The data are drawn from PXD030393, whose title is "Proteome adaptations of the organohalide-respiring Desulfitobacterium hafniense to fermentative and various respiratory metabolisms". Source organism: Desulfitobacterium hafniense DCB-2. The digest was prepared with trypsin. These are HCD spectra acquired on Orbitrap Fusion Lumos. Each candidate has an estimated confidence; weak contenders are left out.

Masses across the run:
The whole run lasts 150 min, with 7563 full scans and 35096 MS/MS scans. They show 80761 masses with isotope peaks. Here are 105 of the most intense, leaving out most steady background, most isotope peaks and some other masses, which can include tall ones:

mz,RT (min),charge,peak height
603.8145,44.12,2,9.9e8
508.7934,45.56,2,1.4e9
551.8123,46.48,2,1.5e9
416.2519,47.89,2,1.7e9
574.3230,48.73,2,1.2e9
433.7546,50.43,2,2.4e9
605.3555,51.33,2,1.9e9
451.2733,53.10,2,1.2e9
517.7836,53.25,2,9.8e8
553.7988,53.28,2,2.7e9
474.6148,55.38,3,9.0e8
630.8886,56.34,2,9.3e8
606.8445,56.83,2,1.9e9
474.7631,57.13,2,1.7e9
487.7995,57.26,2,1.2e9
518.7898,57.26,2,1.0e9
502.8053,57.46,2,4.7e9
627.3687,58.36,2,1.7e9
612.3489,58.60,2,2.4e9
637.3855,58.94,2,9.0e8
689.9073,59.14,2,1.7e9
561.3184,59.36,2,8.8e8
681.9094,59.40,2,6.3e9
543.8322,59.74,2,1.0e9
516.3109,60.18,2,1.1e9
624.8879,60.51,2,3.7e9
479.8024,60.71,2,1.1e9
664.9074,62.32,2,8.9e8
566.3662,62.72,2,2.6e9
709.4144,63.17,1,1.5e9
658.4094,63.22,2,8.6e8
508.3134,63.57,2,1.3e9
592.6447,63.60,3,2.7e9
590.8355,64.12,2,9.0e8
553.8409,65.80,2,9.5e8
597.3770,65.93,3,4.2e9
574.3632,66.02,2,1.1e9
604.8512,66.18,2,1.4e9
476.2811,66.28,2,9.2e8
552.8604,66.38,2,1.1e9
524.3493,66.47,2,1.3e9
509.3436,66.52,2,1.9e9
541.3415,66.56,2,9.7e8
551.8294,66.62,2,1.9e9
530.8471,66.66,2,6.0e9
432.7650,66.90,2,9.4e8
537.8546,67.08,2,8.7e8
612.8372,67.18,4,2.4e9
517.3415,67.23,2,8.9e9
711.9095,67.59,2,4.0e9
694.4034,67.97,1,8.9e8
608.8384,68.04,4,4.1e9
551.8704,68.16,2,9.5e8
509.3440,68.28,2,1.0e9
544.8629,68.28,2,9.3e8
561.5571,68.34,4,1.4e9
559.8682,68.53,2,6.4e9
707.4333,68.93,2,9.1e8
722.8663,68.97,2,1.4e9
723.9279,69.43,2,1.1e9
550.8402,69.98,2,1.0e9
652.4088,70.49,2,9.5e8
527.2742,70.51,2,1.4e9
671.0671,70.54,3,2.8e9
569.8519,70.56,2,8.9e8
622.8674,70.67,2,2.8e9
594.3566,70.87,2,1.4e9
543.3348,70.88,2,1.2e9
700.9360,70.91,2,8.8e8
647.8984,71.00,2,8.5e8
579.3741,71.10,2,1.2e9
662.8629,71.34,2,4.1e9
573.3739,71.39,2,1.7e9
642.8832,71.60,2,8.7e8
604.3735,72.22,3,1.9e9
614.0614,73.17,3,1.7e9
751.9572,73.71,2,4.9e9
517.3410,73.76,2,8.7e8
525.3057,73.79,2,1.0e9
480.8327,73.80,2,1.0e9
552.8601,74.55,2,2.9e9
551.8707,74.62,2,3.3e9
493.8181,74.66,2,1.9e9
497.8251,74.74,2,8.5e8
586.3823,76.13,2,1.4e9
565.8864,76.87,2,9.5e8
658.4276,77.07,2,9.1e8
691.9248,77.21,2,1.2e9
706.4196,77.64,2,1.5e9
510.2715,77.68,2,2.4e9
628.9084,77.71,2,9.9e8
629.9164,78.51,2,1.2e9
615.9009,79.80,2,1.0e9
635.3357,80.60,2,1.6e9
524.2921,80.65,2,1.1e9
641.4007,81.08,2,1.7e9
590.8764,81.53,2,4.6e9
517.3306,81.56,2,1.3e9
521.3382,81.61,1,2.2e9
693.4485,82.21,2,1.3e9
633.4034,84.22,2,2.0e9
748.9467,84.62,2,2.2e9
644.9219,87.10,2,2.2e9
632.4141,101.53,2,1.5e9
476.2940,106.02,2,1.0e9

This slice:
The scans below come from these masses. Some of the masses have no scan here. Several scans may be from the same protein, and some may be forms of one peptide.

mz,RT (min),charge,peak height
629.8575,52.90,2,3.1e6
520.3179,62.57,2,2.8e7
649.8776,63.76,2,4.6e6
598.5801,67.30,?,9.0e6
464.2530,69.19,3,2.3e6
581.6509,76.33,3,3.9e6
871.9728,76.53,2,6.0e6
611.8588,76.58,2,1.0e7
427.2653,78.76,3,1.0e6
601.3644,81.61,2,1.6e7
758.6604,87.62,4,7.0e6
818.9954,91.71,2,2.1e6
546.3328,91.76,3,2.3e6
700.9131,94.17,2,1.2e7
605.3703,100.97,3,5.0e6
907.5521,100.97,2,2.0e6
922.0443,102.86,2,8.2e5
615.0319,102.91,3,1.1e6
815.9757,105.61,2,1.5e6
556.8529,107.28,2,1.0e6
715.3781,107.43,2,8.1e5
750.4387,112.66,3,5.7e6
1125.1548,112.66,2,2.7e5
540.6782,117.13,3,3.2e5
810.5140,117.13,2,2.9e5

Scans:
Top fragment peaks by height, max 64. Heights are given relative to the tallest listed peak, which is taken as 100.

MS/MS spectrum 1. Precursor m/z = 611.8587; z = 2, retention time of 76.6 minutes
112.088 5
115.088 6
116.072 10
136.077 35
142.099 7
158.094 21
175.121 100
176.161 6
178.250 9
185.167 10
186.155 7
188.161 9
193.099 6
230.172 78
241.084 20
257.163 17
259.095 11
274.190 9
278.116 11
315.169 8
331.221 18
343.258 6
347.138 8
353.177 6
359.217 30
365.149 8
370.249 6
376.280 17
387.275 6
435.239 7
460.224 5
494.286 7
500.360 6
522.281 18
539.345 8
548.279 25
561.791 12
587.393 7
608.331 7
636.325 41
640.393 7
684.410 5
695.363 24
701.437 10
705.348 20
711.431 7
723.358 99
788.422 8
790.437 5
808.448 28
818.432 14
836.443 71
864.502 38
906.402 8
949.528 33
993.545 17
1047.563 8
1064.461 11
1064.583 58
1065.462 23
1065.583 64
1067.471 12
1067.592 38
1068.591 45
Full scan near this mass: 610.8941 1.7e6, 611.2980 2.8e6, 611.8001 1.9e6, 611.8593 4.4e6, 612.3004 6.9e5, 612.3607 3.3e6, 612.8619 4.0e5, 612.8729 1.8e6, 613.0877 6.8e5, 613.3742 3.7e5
Rank 1: [TMT6plex]-EYNSLLVR 0.99
From: Sigma54 specific transcriptional regulator, Fis family (Dhaf_4608, B8FXK8)
Peak assignments:
- 175.121: y1
- 723.358: b4
- 230.172: cleaved tag
- 836.443: b5
- 636.325: b3
- 864.502: y7
- 136.077: Imm-Y
- 949.528: b6
- 359.217: b1
- 808.448: a5
- 695.363: a4
- 158.094: y1-NH3
- 705.348: b4-H2O
- 331.221: a1
- 522.281: b2
- 257.163: y2-NH3
- 818.432: b5-H2O
- 278.116: YN internal
- 701.437: y6
- 274.190: y2
- 347.138: YNS-H2O internal
- 315.169: NSL internal
- 365.149: YNS internal
- 494.286: a2
- 587.393: y5
- 608.331: a3
- 500.360: y4
- 387.275: y3
- 370.249: y3-NH3
- 112.088: Imm-R-NH3
- 684.410: y6-NH3

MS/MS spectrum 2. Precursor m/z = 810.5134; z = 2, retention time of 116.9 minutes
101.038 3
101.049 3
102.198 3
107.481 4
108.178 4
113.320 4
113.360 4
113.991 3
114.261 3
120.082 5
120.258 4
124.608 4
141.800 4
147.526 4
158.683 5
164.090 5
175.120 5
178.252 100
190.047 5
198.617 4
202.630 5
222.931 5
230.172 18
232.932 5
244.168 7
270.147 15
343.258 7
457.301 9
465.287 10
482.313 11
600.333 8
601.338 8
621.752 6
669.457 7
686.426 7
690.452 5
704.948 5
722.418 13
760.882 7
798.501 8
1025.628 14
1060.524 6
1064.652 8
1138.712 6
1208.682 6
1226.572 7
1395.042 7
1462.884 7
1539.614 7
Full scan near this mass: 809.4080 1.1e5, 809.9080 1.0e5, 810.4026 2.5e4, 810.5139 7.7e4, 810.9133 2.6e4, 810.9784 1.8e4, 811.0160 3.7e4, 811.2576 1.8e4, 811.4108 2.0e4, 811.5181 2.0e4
Rank 1: [TMT6plex]-LNVIEINIPPLR 0.99
From: Sigma54 specific transcriptional regulator, Fis family (Dhaf_4608, B8FXK8)
Peak assignments:
- 230.172: cleaved tag
- 1025.628: b7
- 482.313: y4
- 465.287: y4-NH3
- 457.301: b2
- 1064.652: y9
- 798.501: b5
- 343.258: b1
- 669.457: b4
- 1138.712: b8
- 175.120: y1

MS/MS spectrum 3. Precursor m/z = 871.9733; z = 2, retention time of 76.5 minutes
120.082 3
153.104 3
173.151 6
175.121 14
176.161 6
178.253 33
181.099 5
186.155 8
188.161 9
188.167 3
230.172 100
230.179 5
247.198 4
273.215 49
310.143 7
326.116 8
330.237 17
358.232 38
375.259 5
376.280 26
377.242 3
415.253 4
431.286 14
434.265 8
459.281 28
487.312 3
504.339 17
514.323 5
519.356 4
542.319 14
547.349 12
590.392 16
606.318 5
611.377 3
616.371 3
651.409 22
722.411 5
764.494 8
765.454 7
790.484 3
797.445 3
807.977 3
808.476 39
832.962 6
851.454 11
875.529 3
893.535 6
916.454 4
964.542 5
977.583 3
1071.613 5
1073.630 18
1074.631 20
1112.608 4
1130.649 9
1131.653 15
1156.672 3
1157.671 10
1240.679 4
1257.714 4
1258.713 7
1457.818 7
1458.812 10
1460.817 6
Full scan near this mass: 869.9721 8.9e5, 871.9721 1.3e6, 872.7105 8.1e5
Rank 1: [TMT6plex]-QTM[Oxidation]PM[Oxidation]EIFQK[TMT6plex] 0.99
From: Radical SAM domain protein (Dhaf_4173, B8FTT9)
Peak assignments:
- 230.172: cleaved tag
- 358.232: b1
- 459.281: b2
- 376.280: y1
- 651.409: y3
- 1074.631: y7-CH4SO iso1
- 1073.630: y7-CH4SO
- 330.237: a1
- 504.339: y2
- 542.319: b3-CH4SO
- 431.286: a2
- 764.494: y4
- 893.535: y5
- 606.318: b3
- 120.082: Imm-F
- 487.312: y2-NH3
- 875.529: y5-H2O

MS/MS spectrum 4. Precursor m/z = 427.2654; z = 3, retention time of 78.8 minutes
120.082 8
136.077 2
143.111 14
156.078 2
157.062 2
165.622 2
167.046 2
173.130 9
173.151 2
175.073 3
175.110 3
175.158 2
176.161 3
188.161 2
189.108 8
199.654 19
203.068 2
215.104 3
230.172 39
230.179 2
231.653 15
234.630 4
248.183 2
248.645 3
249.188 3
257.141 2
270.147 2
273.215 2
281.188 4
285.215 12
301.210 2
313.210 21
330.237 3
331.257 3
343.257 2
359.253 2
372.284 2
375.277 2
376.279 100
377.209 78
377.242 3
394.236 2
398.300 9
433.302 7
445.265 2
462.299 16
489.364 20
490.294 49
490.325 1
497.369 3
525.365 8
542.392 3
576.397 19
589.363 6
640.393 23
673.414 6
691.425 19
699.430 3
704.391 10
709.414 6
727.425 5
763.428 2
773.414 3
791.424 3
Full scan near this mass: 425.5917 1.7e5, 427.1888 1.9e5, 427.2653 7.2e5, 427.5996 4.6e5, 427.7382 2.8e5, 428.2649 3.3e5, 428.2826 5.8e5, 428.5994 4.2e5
Rank 1: [TMT6plex]-M[Oxidation]IVDSLK[TMT6plex] 0.99
From: Protein translocase subunit SecY (secY, B8G1Y6)
Peak assignments:
- 376.279: y1
- 377.209: b1
- 490.294: b2
- 230.172: cleaved tag
- 640.393: p++
- 489.364: y2
- 576.397: y3
- 691.425: y4
- 462.299: a2
- 704.391: b4
- 525.365: b3-CH4SO
- 589.363: b3
- 673.414: y4-H2O
- 727.425: b5-CH4SO
- 791.424: b5
- 773.414: b5-H2O
- 175.073: DS-CO internal
- 215.104: VD internal
- 359.253: y1-NH3
- 203.068: DS internal
- 763.428: a5

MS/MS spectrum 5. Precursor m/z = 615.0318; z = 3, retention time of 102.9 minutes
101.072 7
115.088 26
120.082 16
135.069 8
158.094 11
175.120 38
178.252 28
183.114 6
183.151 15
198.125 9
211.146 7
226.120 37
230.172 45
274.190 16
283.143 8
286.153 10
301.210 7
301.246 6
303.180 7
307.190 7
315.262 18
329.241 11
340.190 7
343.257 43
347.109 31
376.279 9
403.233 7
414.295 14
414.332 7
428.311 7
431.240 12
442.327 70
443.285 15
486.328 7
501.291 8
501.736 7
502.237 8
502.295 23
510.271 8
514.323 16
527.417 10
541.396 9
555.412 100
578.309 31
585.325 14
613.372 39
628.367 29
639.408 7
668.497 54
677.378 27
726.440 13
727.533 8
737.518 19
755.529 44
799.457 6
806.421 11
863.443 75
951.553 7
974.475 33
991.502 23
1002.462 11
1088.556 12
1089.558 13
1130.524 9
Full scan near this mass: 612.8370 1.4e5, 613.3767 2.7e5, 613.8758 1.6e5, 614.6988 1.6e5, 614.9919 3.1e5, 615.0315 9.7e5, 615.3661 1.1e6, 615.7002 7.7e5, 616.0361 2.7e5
Rank 1: [TMT6plex]-IVLLSPQGEVFQQR 0.99
From: tRNA (guanine-N(1)-)-methyltransferase (trmD, Q24UA9)
Peak assignments:
- 555.412: b3
- 863.443: y7
- 442.327: b2
- 668.497: b4
- 230.172: cleaved tag
- 755.529: b5
- 343.257: b1
- 175.120: y1
- 226.120: PQ internal
- 974.475: y8-NH3
- 578.309: y4
- 677.378: y5
- 991.502: y8
- 737.518: b5-H2O
- 315.262: a1
- 120.082: Imm-F
- 1089.558: y9 iso1
- 431.240: y3
- 1088.556: y9
- 158.094: y1-NH3
- 806.421: y6
- 527.417: a3
- 286.153: y2-NH3
- 198.125: PQ-CO internal
- 283.143: PQG internal
- 727.533: a5
- 303.180: y2
- 414.332: a2
- 101.072: Imm-Q

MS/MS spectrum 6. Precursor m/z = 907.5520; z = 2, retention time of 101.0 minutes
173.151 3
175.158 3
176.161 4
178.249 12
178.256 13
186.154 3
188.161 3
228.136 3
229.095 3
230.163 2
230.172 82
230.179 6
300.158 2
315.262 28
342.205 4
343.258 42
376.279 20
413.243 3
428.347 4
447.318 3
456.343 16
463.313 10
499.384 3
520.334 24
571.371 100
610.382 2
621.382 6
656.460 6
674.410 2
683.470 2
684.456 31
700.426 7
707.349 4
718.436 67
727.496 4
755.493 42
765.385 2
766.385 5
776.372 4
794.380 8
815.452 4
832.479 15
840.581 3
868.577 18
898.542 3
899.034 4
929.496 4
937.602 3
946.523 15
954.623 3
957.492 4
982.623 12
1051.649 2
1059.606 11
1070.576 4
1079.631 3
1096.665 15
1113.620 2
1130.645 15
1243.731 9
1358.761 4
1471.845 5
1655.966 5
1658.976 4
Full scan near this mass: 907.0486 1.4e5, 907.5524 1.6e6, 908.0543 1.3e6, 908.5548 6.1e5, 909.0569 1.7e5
Rank 1: [TMT6plex]-IIDIALNNPTGSK[TMT6plex] 0.99
From: Radical SAM domain protein (Dhaf_4173, B8FTT9)
Peak assignments:
- 571.371: b3
- 230.172: cleaved tag
- 718.436: y5
- 755.493: b5
- 343.258: b1
- 684.456: b4
- 315.262: a1
- 520.334: y3
- 376.279: y1
- 868.577: b6
- 456.343: b2
- 946.523: y7
- 832.479: y6
- 1130.645: y9
- 1096.665: b8
- 982.623: b7
- 1059.606: y8
- 463.313: y2
- 1243.731: y10
- 700.426: y5-H2O
- 621.382: y4
- 656.460: a4
- 1471.845: y12
- 428.347: a2
- 727.496: a5
- 899.034: p-NH3++
- 342.205: IDI internal
- 815.452: y6-NH3
- 929.496: y7-NH3
- 1358.761: y11
- 229.095: NN internal
- 840.581: a6
- 228.136: LN internal
- 413.243: IDIA internal
- 954.623: a7
- 898.542: p-H2O++
- 1079.631: b8-NH3
- 300.158: DIA internal
- 1113.620: y9-NH3

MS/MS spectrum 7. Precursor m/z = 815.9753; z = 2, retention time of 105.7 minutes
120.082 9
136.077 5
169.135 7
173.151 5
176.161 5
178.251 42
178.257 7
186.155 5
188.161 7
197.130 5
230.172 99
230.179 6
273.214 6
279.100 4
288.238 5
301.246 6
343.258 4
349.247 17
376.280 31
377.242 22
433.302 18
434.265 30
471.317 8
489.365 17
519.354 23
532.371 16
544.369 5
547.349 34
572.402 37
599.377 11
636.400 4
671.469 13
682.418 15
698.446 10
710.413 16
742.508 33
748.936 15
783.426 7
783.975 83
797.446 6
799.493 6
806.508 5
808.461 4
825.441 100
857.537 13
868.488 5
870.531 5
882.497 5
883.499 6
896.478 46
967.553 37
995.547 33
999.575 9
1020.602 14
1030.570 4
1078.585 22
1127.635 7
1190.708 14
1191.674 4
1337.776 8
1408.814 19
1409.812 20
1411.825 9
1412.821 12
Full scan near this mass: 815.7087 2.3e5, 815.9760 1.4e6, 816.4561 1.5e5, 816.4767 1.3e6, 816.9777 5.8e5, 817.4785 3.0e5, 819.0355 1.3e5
Rank 1: [TMT6plex]-FGLYDAVM[Oxidation]LK[TMT6plex] 0.99
From: Probable nicotinate-nucleotide pyrophosphorylase [carboxylating] (Dhaf_0158, B8FZE3)
Peak assignments:
- 825.441: b5
- 230.172: cleaved tag
- 783.975: p-CH4SO++
- 896.478: b6
- 572.402: y3-CH4SO
- 967.553: a7
- 547.349: b3
- 995.547: b7
- 742.508: y5-CH4SO
- 376.280: y1
- 434.265: b2
- 519.354: a3
- 1078.585: b8-CH4SO
- 377.242: b1
- 349.247: a1
- 489.365: y2
- 710.413: b4
- 682.418: a4
- 1020.602: y7-CH4SO
- 1190.708: y9-CH4SO
- 671.469: y4-CH4SO
- 857.537: y6-CH4SO
- 120.082: Imm-F
- 797.446: a5
- 868.488: a6
- 806.508: y5
- 136.077: Imm-Y
- 636.400: y3
- 1191.674: b9-CH4SO

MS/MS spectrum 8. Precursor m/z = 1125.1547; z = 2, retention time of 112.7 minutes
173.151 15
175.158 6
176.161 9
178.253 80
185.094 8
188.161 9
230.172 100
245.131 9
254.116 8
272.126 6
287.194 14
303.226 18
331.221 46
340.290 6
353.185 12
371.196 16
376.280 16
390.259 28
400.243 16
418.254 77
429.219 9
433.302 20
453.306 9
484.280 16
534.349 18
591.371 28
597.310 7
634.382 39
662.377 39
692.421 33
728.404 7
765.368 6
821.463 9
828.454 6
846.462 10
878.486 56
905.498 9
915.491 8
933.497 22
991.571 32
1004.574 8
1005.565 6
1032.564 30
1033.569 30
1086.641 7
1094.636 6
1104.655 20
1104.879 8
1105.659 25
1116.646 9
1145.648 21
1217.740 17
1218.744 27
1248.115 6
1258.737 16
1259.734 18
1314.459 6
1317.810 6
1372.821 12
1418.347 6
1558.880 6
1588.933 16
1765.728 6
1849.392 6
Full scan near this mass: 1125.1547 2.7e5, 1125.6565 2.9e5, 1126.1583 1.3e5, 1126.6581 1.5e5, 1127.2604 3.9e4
Rank 1: [TMT6plex]-TSPFPSSVLLLGETGTGK[TMT6plex] 0.99
From: Sigma54 specific transcriptional regulator, Fis family (Dhaf_4608, B8FXK8)
Peak assignments:
- 230.172: cleaved tag
- 418.254: b2
- 878.486: y7
- 331.221: b1
- 634.382: a4
- 662.377: b4
- 692.421: y5
- 991.571: y8
- 1033.569: b8 iso1
- 1032.564: b8
- 390.259: a2
- 591.371: y4
- 1105.659: y9 iso1
- 933.497: b7
- 1145.648: b9
- 433.302: y2
- 1104.655: y9
- 1259.734: b10 iso1
- 534.349: y3
- 303.226: a1
- 1217.740: y10
- 371.196: PSSV internal
- 484.280: PSSVL internal
- 1258.737: b10
- 400.243: b2-H2O
- 376.280: y1
- 846.462: b6
- 821.463: y6
- 1116.646: p-NH3++
- 429.219: SPFP internal
- 245.131: PF internal
- 905.498: a7
- 915.491: b7-H2O
- 185.094: SP internal
- 254.116: PSS-H2O internal
- 1004.574: a8
- 1086.641: y9-H2O
- 828.454: b6-H2O
- 272.126: PSS internal

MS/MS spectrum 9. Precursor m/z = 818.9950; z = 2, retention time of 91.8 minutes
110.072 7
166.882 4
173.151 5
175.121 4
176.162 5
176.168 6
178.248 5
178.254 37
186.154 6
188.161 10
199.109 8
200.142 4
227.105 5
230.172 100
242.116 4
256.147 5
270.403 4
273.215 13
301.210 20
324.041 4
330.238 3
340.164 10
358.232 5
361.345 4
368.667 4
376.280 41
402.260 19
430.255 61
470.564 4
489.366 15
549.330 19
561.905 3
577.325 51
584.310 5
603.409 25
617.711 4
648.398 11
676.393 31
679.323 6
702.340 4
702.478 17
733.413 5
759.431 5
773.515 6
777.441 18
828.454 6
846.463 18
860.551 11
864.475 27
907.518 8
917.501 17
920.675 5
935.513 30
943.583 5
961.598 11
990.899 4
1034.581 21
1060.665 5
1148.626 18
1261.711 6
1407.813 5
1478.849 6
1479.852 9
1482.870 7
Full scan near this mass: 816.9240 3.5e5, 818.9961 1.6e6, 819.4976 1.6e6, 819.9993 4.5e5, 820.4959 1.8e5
Rank 1: [TMT6plex]-AEFVTSAVNIK[TMT6plex] 0.99
From: Probable GTP-binding protein EngB (engB, B8FVH0)
Peak assignments:
- 230.172: cleaved tag
- 430.255: b2
- 577.325: b3
- 376.280: y1
- 676.393: b4
- 935.513: b7
- 864.475: b6
- 603.409: y3
- 1034.581: b8
- 301.210: b1
- 549.330: a3
- 402.260: a2
- 1148.626: b9
- 846.463: b6-H2O
- 777.441: b5
- 917.501: b7-H2O
- 702.478: y4
- 489.366: y2
- 273.215: a1
- 648.398: a4
- 860.551: y6
- 961.598: y7
- 907.518: a7
- 773.515: y5
- 1261.711: b10
- 1060.665: y8
- 759.431: b5-H2O
- 943.583: y7-H2O

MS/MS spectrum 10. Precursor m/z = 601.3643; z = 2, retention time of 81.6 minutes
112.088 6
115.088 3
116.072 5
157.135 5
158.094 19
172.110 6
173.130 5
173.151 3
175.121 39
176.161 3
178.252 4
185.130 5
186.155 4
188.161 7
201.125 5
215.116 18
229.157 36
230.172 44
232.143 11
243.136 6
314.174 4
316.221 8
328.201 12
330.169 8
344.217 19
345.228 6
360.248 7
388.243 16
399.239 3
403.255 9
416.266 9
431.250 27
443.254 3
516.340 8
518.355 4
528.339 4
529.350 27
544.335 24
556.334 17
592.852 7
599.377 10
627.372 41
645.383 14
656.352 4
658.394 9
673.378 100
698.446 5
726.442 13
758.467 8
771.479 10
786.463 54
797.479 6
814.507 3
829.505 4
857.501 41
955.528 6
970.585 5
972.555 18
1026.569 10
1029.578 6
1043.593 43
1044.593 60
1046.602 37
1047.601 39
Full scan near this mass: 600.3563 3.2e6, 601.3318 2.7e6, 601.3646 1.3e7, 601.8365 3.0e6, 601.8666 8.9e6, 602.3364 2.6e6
Rank 1: [TMT6plex]-NSLELALGR 0.99
From: Sigma54 specific transcriptional regulator, Fis family (Dhaf_4608, B8FXK8)
Peak assignments:
- 673.378: b4
- 786.463: b5
- 230.172: cleaved tag
- 857.501: b6
- 175.121: y1
- 529.350: y5
- 431.250: b2
- 544.335: b3
- 344.217: b1
- 158.094: y1-NH3
- 215.116: y2-NH3
- 645.383: a4
- 328.201: y3-NH3
- 232.143: y2
- 771.479: y7
- 658.394: y6
- 416.266: y4
- 403.255: a2
- 758.467: a5
- 516.340: a3
- 316.221: a1
- 330.169: SLE internal
- 592.852: p-NH3++
- 243.136: LE internal
- 112.088: Imm-R-NH3
- 345.228: y3
- 201.125: SL internal
- 185.130: LA internal
- 157.135: LA-CO internal
- 173.130: SL-CO internal
- 970.585: b7
- 829.505: a6
- 314.174: ELA internal
- 656.352: b4-NH3
- 399.239: y4-NH3
- 443.254: SLEL internal

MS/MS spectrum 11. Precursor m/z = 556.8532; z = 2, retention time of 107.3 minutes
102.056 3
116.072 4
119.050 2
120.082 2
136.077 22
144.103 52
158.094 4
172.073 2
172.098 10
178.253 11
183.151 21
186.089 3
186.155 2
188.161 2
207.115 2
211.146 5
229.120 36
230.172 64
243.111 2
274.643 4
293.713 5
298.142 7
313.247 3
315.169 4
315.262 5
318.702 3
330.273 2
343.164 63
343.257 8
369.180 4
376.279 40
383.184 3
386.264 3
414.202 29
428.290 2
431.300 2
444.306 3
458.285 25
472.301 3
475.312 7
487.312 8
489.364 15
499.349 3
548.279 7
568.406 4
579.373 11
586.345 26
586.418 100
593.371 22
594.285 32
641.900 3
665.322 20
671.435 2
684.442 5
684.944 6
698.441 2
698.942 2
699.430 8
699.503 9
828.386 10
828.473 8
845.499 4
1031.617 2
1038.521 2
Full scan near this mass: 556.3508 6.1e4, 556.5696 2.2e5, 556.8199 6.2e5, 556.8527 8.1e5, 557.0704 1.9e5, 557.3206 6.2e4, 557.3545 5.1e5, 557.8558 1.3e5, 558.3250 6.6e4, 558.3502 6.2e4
Rank 1: no confident match

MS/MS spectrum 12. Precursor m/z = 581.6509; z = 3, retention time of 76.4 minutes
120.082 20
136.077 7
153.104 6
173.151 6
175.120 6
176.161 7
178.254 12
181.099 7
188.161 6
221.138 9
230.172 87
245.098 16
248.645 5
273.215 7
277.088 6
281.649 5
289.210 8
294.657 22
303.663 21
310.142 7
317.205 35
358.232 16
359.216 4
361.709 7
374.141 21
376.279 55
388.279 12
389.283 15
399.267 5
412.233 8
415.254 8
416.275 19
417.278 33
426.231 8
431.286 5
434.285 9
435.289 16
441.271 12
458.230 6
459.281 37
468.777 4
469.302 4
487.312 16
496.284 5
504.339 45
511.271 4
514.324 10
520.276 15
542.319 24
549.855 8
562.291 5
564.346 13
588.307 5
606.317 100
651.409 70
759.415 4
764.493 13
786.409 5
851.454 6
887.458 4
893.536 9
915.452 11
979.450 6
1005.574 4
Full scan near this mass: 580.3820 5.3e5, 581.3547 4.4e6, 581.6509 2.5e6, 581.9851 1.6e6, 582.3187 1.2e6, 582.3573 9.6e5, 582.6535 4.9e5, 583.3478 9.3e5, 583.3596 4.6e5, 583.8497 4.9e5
The same neutral mass as scan 3, at another charge and at about the same time. Recurring here: that scan's b1, b2, b3, y1, y2, y3, y4 and y5.
Rank 1: [TMT6plex]-QTM[Oxidation]PM[Oxidation]EIFQK[TMT6plex] 0.99
From: Radical SAM domain protein (Dhaf_4173, B8FTT9)
Peak assignments:
- 606.317: b3
- 230.172: cleaved tag
- 651.409: y3
- 376.279: y1
- 504.339: y2
- 459.281: b2
- 542.319: b3-CH4SO
- 374.141: PM[Oxidation]E internal
- 120.082: Imm-F
- 245.098: M[Oxidation]P internal
- 487.312: y2-NH3
- 358.232: b1
- 764.493: y4
- 441.271: b2-H2O
- 915.452: b6-CH4SO
- 893.536: y5
- 277.088: M[Oxidation]E internal
- 979.450: b6
- 588.307: b3-H2O
- 431.286: a2
- 786.409: b5-CH4SO

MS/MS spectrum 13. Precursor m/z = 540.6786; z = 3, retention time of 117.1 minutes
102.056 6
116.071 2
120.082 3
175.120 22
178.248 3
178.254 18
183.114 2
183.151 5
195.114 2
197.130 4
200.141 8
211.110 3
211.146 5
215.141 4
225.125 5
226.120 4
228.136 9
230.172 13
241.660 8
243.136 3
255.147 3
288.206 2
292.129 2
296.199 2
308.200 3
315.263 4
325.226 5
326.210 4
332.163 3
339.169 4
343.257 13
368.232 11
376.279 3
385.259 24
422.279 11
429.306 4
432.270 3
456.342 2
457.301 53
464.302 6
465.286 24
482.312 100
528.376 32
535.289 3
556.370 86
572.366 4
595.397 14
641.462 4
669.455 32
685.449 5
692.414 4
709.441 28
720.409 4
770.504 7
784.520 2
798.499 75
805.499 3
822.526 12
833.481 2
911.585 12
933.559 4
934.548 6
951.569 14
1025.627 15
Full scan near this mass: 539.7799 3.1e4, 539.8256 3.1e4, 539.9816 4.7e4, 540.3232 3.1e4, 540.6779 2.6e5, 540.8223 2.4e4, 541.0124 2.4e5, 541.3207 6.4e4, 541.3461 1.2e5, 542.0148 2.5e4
The same neutral mass as scan 2, at another charge and at about the same time. Recurring here: that scan's b1, b2, b4, b5, b7, y1 and y4.
Rank 1: [TMT6plex]-LNVIEINIPPLR 0.99
From: Sigma54 specific transcriptional regulator, Fis family (Dhaf_4608, B8FXK8)
Peak assignments:
- 482.312: y4
- 556.370: b3
- 798.499: b5
- 457.301: b2
- 669.455: b4
- 528.376: a3
- 709.441: y6
- 385.259: y3
- 465.286: y4-NH3
- 175.120: y1
- 1025.627: b7
- 595.397: y5
- 951.569: y8
- 230.172: cleaved tag
- 343.257: b1
- 822.526: y7
- 911.585: b6
- 368.232: y3-NH3
- 228.136: IN internal
- 241.660: y4++
- 200.141: IN-CO internal
- 770.504: a5
- 934.548: y8-NH3
- 102.056: Imm-E
- 464.302: y4-H2O
- 183.151: IP-CO internal
- 211.146: IP internal
- 225.125: IE-H2O internal
- 215.141: IE-CO internal
- 692.414: y6-NH3
- 933.559: y8-H2O
- 429.306: a2
- 315.263: a1
- 641.462: a4
- 243.136: IE internal
- 805.499: y7-NH3
- 308.200: IPP internal
- 288.206: y2
- 195.114: PP internal

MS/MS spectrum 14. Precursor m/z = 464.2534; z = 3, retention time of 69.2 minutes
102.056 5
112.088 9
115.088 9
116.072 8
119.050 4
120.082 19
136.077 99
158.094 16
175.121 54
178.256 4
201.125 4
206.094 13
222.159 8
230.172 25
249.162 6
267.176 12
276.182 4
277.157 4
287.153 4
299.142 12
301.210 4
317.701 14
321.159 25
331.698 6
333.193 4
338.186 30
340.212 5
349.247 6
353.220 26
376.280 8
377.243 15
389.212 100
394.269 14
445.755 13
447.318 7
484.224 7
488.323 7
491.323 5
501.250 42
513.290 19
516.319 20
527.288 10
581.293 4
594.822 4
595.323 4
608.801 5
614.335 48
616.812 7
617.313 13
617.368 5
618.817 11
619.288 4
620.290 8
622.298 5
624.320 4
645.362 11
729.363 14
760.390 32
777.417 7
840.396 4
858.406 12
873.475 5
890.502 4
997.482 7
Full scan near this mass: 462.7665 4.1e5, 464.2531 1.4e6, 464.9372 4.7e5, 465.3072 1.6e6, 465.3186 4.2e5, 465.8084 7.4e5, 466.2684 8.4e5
Rank 1: [TMT6plex]-FREDLYYR 0.99
From: Sigma54 specific transcriptional regulator, Fis family (Dhaf_4608, B8FXK8)
Peak assignments:
- 389.212: b4++
- 136.077: Imm-Y
- 175.121: y1
- 614.335: y4
- 501.250: y3
- 760.390: b4-NH3
- 338.186: y2
- 230.172: cleaved tag
- 321.159: y2-NH3
- 516.319: b2-NH3
- 120.082: Imm-F
- 158.094: y1-NH3
- 377.243: b1
- 729.363: y5
- 445.755: b5++
- 267.176: b2++
- 858.406: y6
- 645.362: b3-NH3
- 527.288: b6++
- 112.088: Imm-R-NH3
- 484.224: y3-NH3
- 777.417: b4
- 997.482: y7-NH3
- 331.698: b3++
- 349.247: a1
- 249.162: LY-CO internal
- 102.056: Imm-E
- 873.475: b5-NH3
- 890.502: b5
- 840.396: y6-H2O
- 277.157: LY internal

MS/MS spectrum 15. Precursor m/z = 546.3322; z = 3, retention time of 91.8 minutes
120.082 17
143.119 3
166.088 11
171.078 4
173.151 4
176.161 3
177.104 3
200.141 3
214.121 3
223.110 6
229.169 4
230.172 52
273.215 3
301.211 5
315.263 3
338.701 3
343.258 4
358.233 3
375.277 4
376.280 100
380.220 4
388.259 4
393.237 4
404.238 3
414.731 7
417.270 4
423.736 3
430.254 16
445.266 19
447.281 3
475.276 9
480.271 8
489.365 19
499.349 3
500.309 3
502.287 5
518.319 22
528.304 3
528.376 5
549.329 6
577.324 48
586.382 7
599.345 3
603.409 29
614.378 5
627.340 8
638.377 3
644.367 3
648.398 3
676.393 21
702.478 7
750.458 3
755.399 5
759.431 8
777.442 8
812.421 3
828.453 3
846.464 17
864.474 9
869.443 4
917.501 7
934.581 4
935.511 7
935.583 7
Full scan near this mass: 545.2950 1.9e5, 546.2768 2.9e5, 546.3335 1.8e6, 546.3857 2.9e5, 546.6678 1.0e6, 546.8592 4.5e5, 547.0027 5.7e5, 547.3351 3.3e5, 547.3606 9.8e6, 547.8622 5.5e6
Same neutral mass as scan 9, in a different charge state and at about the same time. The peaks in common include that scan's b4, b5, b6, b7, y1, y2, y3 and y4.
Rank 1: [TMT6plex]-AEFVTSAVNIK[TMT6plex] 0.99
From: Probable GTP-binding protein EngB (engB, B8FVH0)
Peak assignments:
- 376.280: y1
- 230.172: cleaved tag
- 577.324: b3
- 603.409: y3
- 676.393: b4
- 489.365: y2
- 846.464: b6-H2O
- 120.082: Imm-F
- 430.254: b2
- 864.474: b6
- 777.442: b5
- 759.431: b5-H2O
- 935.511: b7
- 702.478: y4
- 586.382: y3-NH3
- 917.501: b7-H2O
- 549.329: a3
- 301.211: b1
- 648.398: a4
- 273.215: a1
- 214.121: VN internal

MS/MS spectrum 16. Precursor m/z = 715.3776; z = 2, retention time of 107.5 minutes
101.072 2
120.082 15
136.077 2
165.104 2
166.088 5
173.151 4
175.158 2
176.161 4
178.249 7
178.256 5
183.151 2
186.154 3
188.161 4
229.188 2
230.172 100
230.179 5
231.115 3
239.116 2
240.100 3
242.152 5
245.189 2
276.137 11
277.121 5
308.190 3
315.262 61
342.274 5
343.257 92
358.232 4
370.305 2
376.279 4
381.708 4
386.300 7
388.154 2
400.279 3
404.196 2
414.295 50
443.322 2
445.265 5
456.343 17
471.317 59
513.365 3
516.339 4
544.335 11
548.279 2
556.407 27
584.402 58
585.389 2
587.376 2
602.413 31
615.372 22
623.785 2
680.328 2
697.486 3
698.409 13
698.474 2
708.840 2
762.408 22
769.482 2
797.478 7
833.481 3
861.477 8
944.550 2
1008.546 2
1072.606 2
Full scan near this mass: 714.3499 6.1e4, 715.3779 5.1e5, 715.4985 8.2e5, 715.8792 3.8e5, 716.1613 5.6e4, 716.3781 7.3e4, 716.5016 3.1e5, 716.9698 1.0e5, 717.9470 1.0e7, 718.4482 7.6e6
Rank 1: unidentified

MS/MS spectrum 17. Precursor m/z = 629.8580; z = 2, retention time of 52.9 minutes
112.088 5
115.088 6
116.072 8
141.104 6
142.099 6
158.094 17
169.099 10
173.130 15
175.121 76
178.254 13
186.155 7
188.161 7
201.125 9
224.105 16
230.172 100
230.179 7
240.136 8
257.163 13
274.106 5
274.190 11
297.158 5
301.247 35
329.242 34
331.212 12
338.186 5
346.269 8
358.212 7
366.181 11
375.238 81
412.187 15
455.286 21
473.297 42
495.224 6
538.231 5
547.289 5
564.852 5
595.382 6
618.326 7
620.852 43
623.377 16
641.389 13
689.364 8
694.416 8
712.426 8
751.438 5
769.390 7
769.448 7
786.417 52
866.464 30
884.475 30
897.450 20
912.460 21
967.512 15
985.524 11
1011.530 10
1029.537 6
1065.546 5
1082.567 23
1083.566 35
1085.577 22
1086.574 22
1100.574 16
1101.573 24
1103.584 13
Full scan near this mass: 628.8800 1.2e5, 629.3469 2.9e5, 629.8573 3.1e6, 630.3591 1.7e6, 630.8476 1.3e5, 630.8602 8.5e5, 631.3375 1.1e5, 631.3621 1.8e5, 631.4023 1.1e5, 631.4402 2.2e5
Rank 1: no confident match

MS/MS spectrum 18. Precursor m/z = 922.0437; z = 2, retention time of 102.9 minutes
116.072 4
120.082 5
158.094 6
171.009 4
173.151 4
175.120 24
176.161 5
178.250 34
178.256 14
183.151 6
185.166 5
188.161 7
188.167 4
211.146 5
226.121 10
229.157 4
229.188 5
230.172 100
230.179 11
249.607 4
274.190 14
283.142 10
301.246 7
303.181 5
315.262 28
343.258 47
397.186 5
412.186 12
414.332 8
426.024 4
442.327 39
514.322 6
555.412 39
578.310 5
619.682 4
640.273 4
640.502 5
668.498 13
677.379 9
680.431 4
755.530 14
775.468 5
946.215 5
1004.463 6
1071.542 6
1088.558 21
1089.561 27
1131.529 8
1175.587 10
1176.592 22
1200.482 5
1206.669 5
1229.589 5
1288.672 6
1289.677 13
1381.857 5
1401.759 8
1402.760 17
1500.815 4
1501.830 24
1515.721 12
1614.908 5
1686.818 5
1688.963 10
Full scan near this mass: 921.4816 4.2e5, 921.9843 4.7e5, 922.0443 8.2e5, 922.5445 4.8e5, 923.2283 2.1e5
The same neutral mass as scan 5, at another charge and at about the same time. The peaks in common include that scan's b3, b4, b5, y1, y2, y4, y5 and y9.
Rank 1: [TMT6plex]-IVLLSPQGEVFQQR 0.99
From: tRNA (guanine-N(1)-)-methyltransferase (trmD, Q24UA9)
Peak assignments:
- 230.172: cleaved tag
- 343.258: b1
- 442.327: b2
- 555.412: b3
- 315.262: a1
- 1089.561: y9 iso1
- 175.120: y1
- 1088.558: y9
- 755.530: b5
- 668.498: b4
- 412.186: PQGE internal
- 283.142: PQG internal
- 1175.587: y10
- 677.379: y5
- 1401.759: y12
- 414.332: a2
- 1288.672: y11
- 1071.542: y9-NH3
- 158.094: y1-NH3
- 640.502: a4
- 303.181: y2
- 578.310: y4
- 120.082: Imm-F

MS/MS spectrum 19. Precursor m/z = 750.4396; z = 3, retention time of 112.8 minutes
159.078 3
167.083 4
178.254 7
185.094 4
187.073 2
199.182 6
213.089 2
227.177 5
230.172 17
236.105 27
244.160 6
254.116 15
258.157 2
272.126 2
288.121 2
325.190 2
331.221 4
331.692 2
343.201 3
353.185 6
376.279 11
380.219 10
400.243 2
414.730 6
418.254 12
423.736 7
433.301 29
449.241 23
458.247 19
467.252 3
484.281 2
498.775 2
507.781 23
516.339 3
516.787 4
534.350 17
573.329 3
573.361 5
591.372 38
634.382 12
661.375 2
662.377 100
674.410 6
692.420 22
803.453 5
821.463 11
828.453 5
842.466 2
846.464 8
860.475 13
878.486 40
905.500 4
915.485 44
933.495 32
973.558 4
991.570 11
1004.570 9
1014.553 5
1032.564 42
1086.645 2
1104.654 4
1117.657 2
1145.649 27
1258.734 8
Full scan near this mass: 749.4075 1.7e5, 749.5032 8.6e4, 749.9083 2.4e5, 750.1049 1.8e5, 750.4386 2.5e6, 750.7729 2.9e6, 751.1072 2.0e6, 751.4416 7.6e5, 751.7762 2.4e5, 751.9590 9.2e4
The same neutral mass as scan 8, in a different charge state and at about the same time. The peaks in common include scan 8's y2, y3, y4, y5, y6, y7, y8 and y9.
Rank 1: [TMT6plex]-TSPFPSSVLLLGETGTGK[TMT6plex] 0.99
From: Sigma54 specific transcriptional regulator, Fis family (Dhaf_4608, B8FXK8)
Peak assignments:
- 662.377: b4
- 915.485: b7-H2O
- 1032.564: b8
- 878.486: y7
- 591.372: y4
- 933.495: b7
- 433.301: y2
- 1145.649: b9
- 692.420: y5
- 230.172: cleaved tag
- 534.350: y3
- 254.116: PSS-H2O internal
- 860.475: y7-H2O
- 418.254: b2
- 634.382: a4
- 991.570: y8
- 376.279: y1
- 821.463: y6
- 1004.570: a8
- 846.464: b6
- 1258.734: b10
- 674.410: y5-H2O
- 199.182: LL-CO internal
- 1014.553: b8-H2O
- 828.453: b6-H2O
- 227.177: LL internal
- 803.453: y6-H2O
- 573.361: y4-H2O
- 973.558: y8-H2O
- 1104.654: y9
- 167.083: SP-H2O internal
- 185.094: SP internal
- 331.221: b1
- 905.500: a7
- 516.339: y3-H2O
- 159.078: TG internal
- 187.073: GE internal
- 1117.657: a9
- 288.121: GET internal
- 272.126: PSS internal
- 484.281: PSSVL internal
- 1086.645: y9-H2O
- 400.243: b2-H2O

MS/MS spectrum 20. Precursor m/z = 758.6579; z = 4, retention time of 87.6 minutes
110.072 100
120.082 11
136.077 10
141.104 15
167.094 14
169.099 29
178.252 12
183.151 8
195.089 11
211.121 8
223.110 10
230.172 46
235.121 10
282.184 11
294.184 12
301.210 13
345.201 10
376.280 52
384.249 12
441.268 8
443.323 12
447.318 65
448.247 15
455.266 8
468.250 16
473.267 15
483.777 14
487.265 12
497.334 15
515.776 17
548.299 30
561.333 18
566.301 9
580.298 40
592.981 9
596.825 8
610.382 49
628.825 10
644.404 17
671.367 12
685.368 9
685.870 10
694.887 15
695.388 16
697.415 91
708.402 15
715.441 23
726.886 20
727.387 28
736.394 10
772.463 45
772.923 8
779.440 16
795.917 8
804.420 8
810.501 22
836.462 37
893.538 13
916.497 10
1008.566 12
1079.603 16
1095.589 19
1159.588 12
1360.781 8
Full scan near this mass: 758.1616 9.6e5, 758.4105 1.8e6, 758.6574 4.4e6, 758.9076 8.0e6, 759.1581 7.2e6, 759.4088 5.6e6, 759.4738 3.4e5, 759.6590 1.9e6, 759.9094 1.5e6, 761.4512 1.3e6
Rank 1: [TMT6plex]-AM[Oxidation]IFAGHGEPLTHPAIADM[Oxidation]ISYAK[TMT6plex] 0.99
From: Radical SAM domain protein (Dhaf_4173, B8FTT9)
Peak assignments:
- 110.072: Imm-H
- 697.415: y4
- 447.318: y2
- 376.280: y1
- 610.382: y3
- 230.172: cleaved tag
- 772.463: b6-CH4SO
- 580.298: b9++
- 836.462: b6
- 169.099: PA internal
- 727.387: b12-H2O++ iso1
- 715.441: b5-CH4SO
- 810.501: y5
- 726.886: b12-H2O++
- 1095.589: b9-CH4SO
- 561.333: b3
- 644.404: b4-CH4SO
- 515.776: b8++
- 779.440: b5
- 468.250: PAIAD internal
- 1079.603: y8-CH4SO
- 708.402: b4
- 448.247: b2
- 497.334: b3-CH4SO
- 141.104: PA-CO internal
- 167.094: GH-CO internal
- 893.538: y6-CH4SO
- 301.210: b1
- 1159.588: b9
- 384.249: b2-CH4SO
- 1008.566: y7-CH4SO
- 487.265: b7++
- 120.082: Imm-F
- 282.184: PAI internal
- 195.089: GH internal
- 628.825: b10++
- 136.077: Imm-Y
- 235.121: HP internal
- 685.870: b11++ iso1
- 685.368: b11++
- 804.420: b13++
- 1360.781: y11-CH4SO

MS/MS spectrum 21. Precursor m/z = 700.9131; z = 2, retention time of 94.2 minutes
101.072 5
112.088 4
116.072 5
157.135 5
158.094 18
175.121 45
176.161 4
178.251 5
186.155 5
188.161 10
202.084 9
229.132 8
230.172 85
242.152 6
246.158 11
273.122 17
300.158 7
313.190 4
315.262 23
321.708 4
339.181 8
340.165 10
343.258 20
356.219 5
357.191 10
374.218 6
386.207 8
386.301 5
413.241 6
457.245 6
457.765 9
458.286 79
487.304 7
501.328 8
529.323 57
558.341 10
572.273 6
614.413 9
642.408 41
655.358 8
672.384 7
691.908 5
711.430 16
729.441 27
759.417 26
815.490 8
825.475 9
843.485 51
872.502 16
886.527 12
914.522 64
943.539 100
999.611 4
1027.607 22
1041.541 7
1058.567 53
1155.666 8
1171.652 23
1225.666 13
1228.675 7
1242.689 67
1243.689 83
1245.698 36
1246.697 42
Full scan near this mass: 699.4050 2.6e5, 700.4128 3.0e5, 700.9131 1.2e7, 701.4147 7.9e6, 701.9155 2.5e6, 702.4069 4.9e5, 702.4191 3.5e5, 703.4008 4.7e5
Rank 1: [TMT6plex]-LDAISNALQAR 0.99
From: 2-isopropylmalate synthase (leuA, Q24PE3)
Peak assignments:
- 943.539: y9
- 230.172: cleaved tag
- 458.286: b2
- 914.522: b7
- 529.323: b3
- 1058.567: y10
- 843.485: b6
- 175.121: y1
- 642.408: b4
- 729.441: b5
- 759.417: y7
- 315.262: a1
- 1027.607: b8
- 343.258: b1
- 158.094: y1-NH3
- 273.122: SNA internal
- 711.430: b5-H2O
- 872.502: y8
- 886.527: a7
- 246.158: y2
- 357.191: y3-NH3
- 558.341: y5
- 825.475: b6-H2O
- 202.084: SN internal
- 614.413: a4
- 815.490: a6
- 386.207: AISN internal
- 229.132: y2-NH3
- 501.328: a3
- 655.358: y6-NH3
- 1155.666: b9
- 672.384: y6
- 300.158: DAI internal
- 1041.541: y10-NH3
- 487.304: y4
- 242.152: LQ internal
- 374.218: y3
- 101.072: Imm-Q
- 691.908: p-H2O++
- 313.190: ALQ internal
- 999.611: a8
- 112.088: Imm-R-NH3

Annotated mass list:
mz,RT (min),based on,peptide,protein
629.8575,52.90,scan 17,unknown,-
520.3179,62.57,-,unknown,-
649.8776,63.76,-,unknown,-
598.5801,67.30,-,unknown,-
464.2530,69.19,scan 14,[TMT6plex]-FREDLYYR,"Sigma54 specific transcriptional regulator, Fis family (B8FXK8)"
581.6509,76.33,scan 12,[TMT6plex]-QTM[Oxidation]PM[Oxidation]EIFQK[TMT6plex],Radical SAM domain protein (B8FTT9)
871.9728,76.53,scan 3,[TMT6plex]-QTM[Oxidation]PM[Oxidation]EIFQK[TMT6plex],Radical SAM domain protein (B8FTT9)
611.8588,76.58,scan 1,[TMT6plex]-EYNSLLVR,"Sigma54 specific transcriptional regulator, Fis family (B8FXK8)"
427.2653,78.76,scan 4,[TMT6plex]-M[Oxidation]IVDSLK[TMT6plex],secY
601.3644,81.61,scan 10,[TMT6plex]-NSLELALGR,"Sigma54 specific transcriptional regulator, Fis family (B8FXK8)"
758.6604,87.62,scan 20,[TMT6plex]-AM[Oxidation]IFAGHGEPLTHPAIADM[Oxidation]ISYAK[TMT6plex],Radical SAM domain protein (B8FTT9)
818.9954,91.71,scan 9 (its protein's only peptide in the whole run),[TMT6plex]-AEFVTSAVNIK[TMT6plex],engB (rests on one peptide)
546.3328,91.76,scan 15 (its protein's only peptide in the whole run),[TMT6plex]-AEFVTSAVNIK[TMT6plex],engB (rests on one peptide)
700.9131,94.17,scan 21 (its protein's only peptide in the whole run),[TMT6plex]-LDAISNALQAR,leuA (rests on one peptide)
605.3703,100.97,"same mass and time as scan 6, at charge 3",[TMT6plex]-IIDIALNNPTGSK[TMT6plex],Radical SAM domain protein (B8FTT9)
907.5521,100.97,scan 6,[TMT6plex]-IIDIALNNPTGSK[TMT6plex],Radical SAM domain protein (B8FTT9)
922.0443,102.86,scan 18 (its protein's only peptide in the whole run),[TMT6plex]-IVLLSPQGEVFQQR,trmD (rests on one peptide)
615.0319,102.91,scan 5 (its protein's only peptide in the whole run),[TMT6plex]-IVLLSPQGEVFQQR,trmD (rests on one peptide)
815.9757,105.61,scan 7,[TMT6plex]-FGLYDAVM[Oxidation]LK[TMT6plex],Probable nicotinate-nucleotide pyrophosphorylase [carboxylating] (B8FZE3)
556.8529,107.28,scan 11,unknown,-
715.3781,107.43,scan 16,unknown,-
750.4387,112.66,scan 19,[TMT6plex]-TSPFPSSVLLLGETGTGK[TMT6plex],"Sigma54 specific transcriptional regulator, Fis family (B8FXK8)"
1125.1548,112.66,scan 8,[TMT6plex]-TSPFPSSVLLLGETGTGK[TMT6plex],"Sigma54 specific transcriptional regulator, Fis family (B8FXK8)"
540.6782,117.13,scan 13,[TMT6plex]-LNVIEINIPPLR,"Sigma54 specific transcriptional regulator, Fis family (B8FXK8)"
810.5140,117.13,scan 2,[TMT6plex]-LNVIEINIPPLR,"Sigma54 specific transcriptional regulator, Fis family (B8FXK8)"

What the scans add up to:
- Scans 1, 2, 8, 10, 13, 14 and 19: 5 peptides of Sigma54 specific transcriptional regulator, Fis family (Dhaf_4608, B8FXK8). These scans cover residues 64-71, 301-309, 364-381 and 500-519 of its 666 residues.
- Scans 3, 6, 12 and 20: 3 peptides of Radical SAM domain protein (Dhaf_4173, B8FTT9). These scans cover residues 53-62, 76-99 and 177-189 of its 344 residues.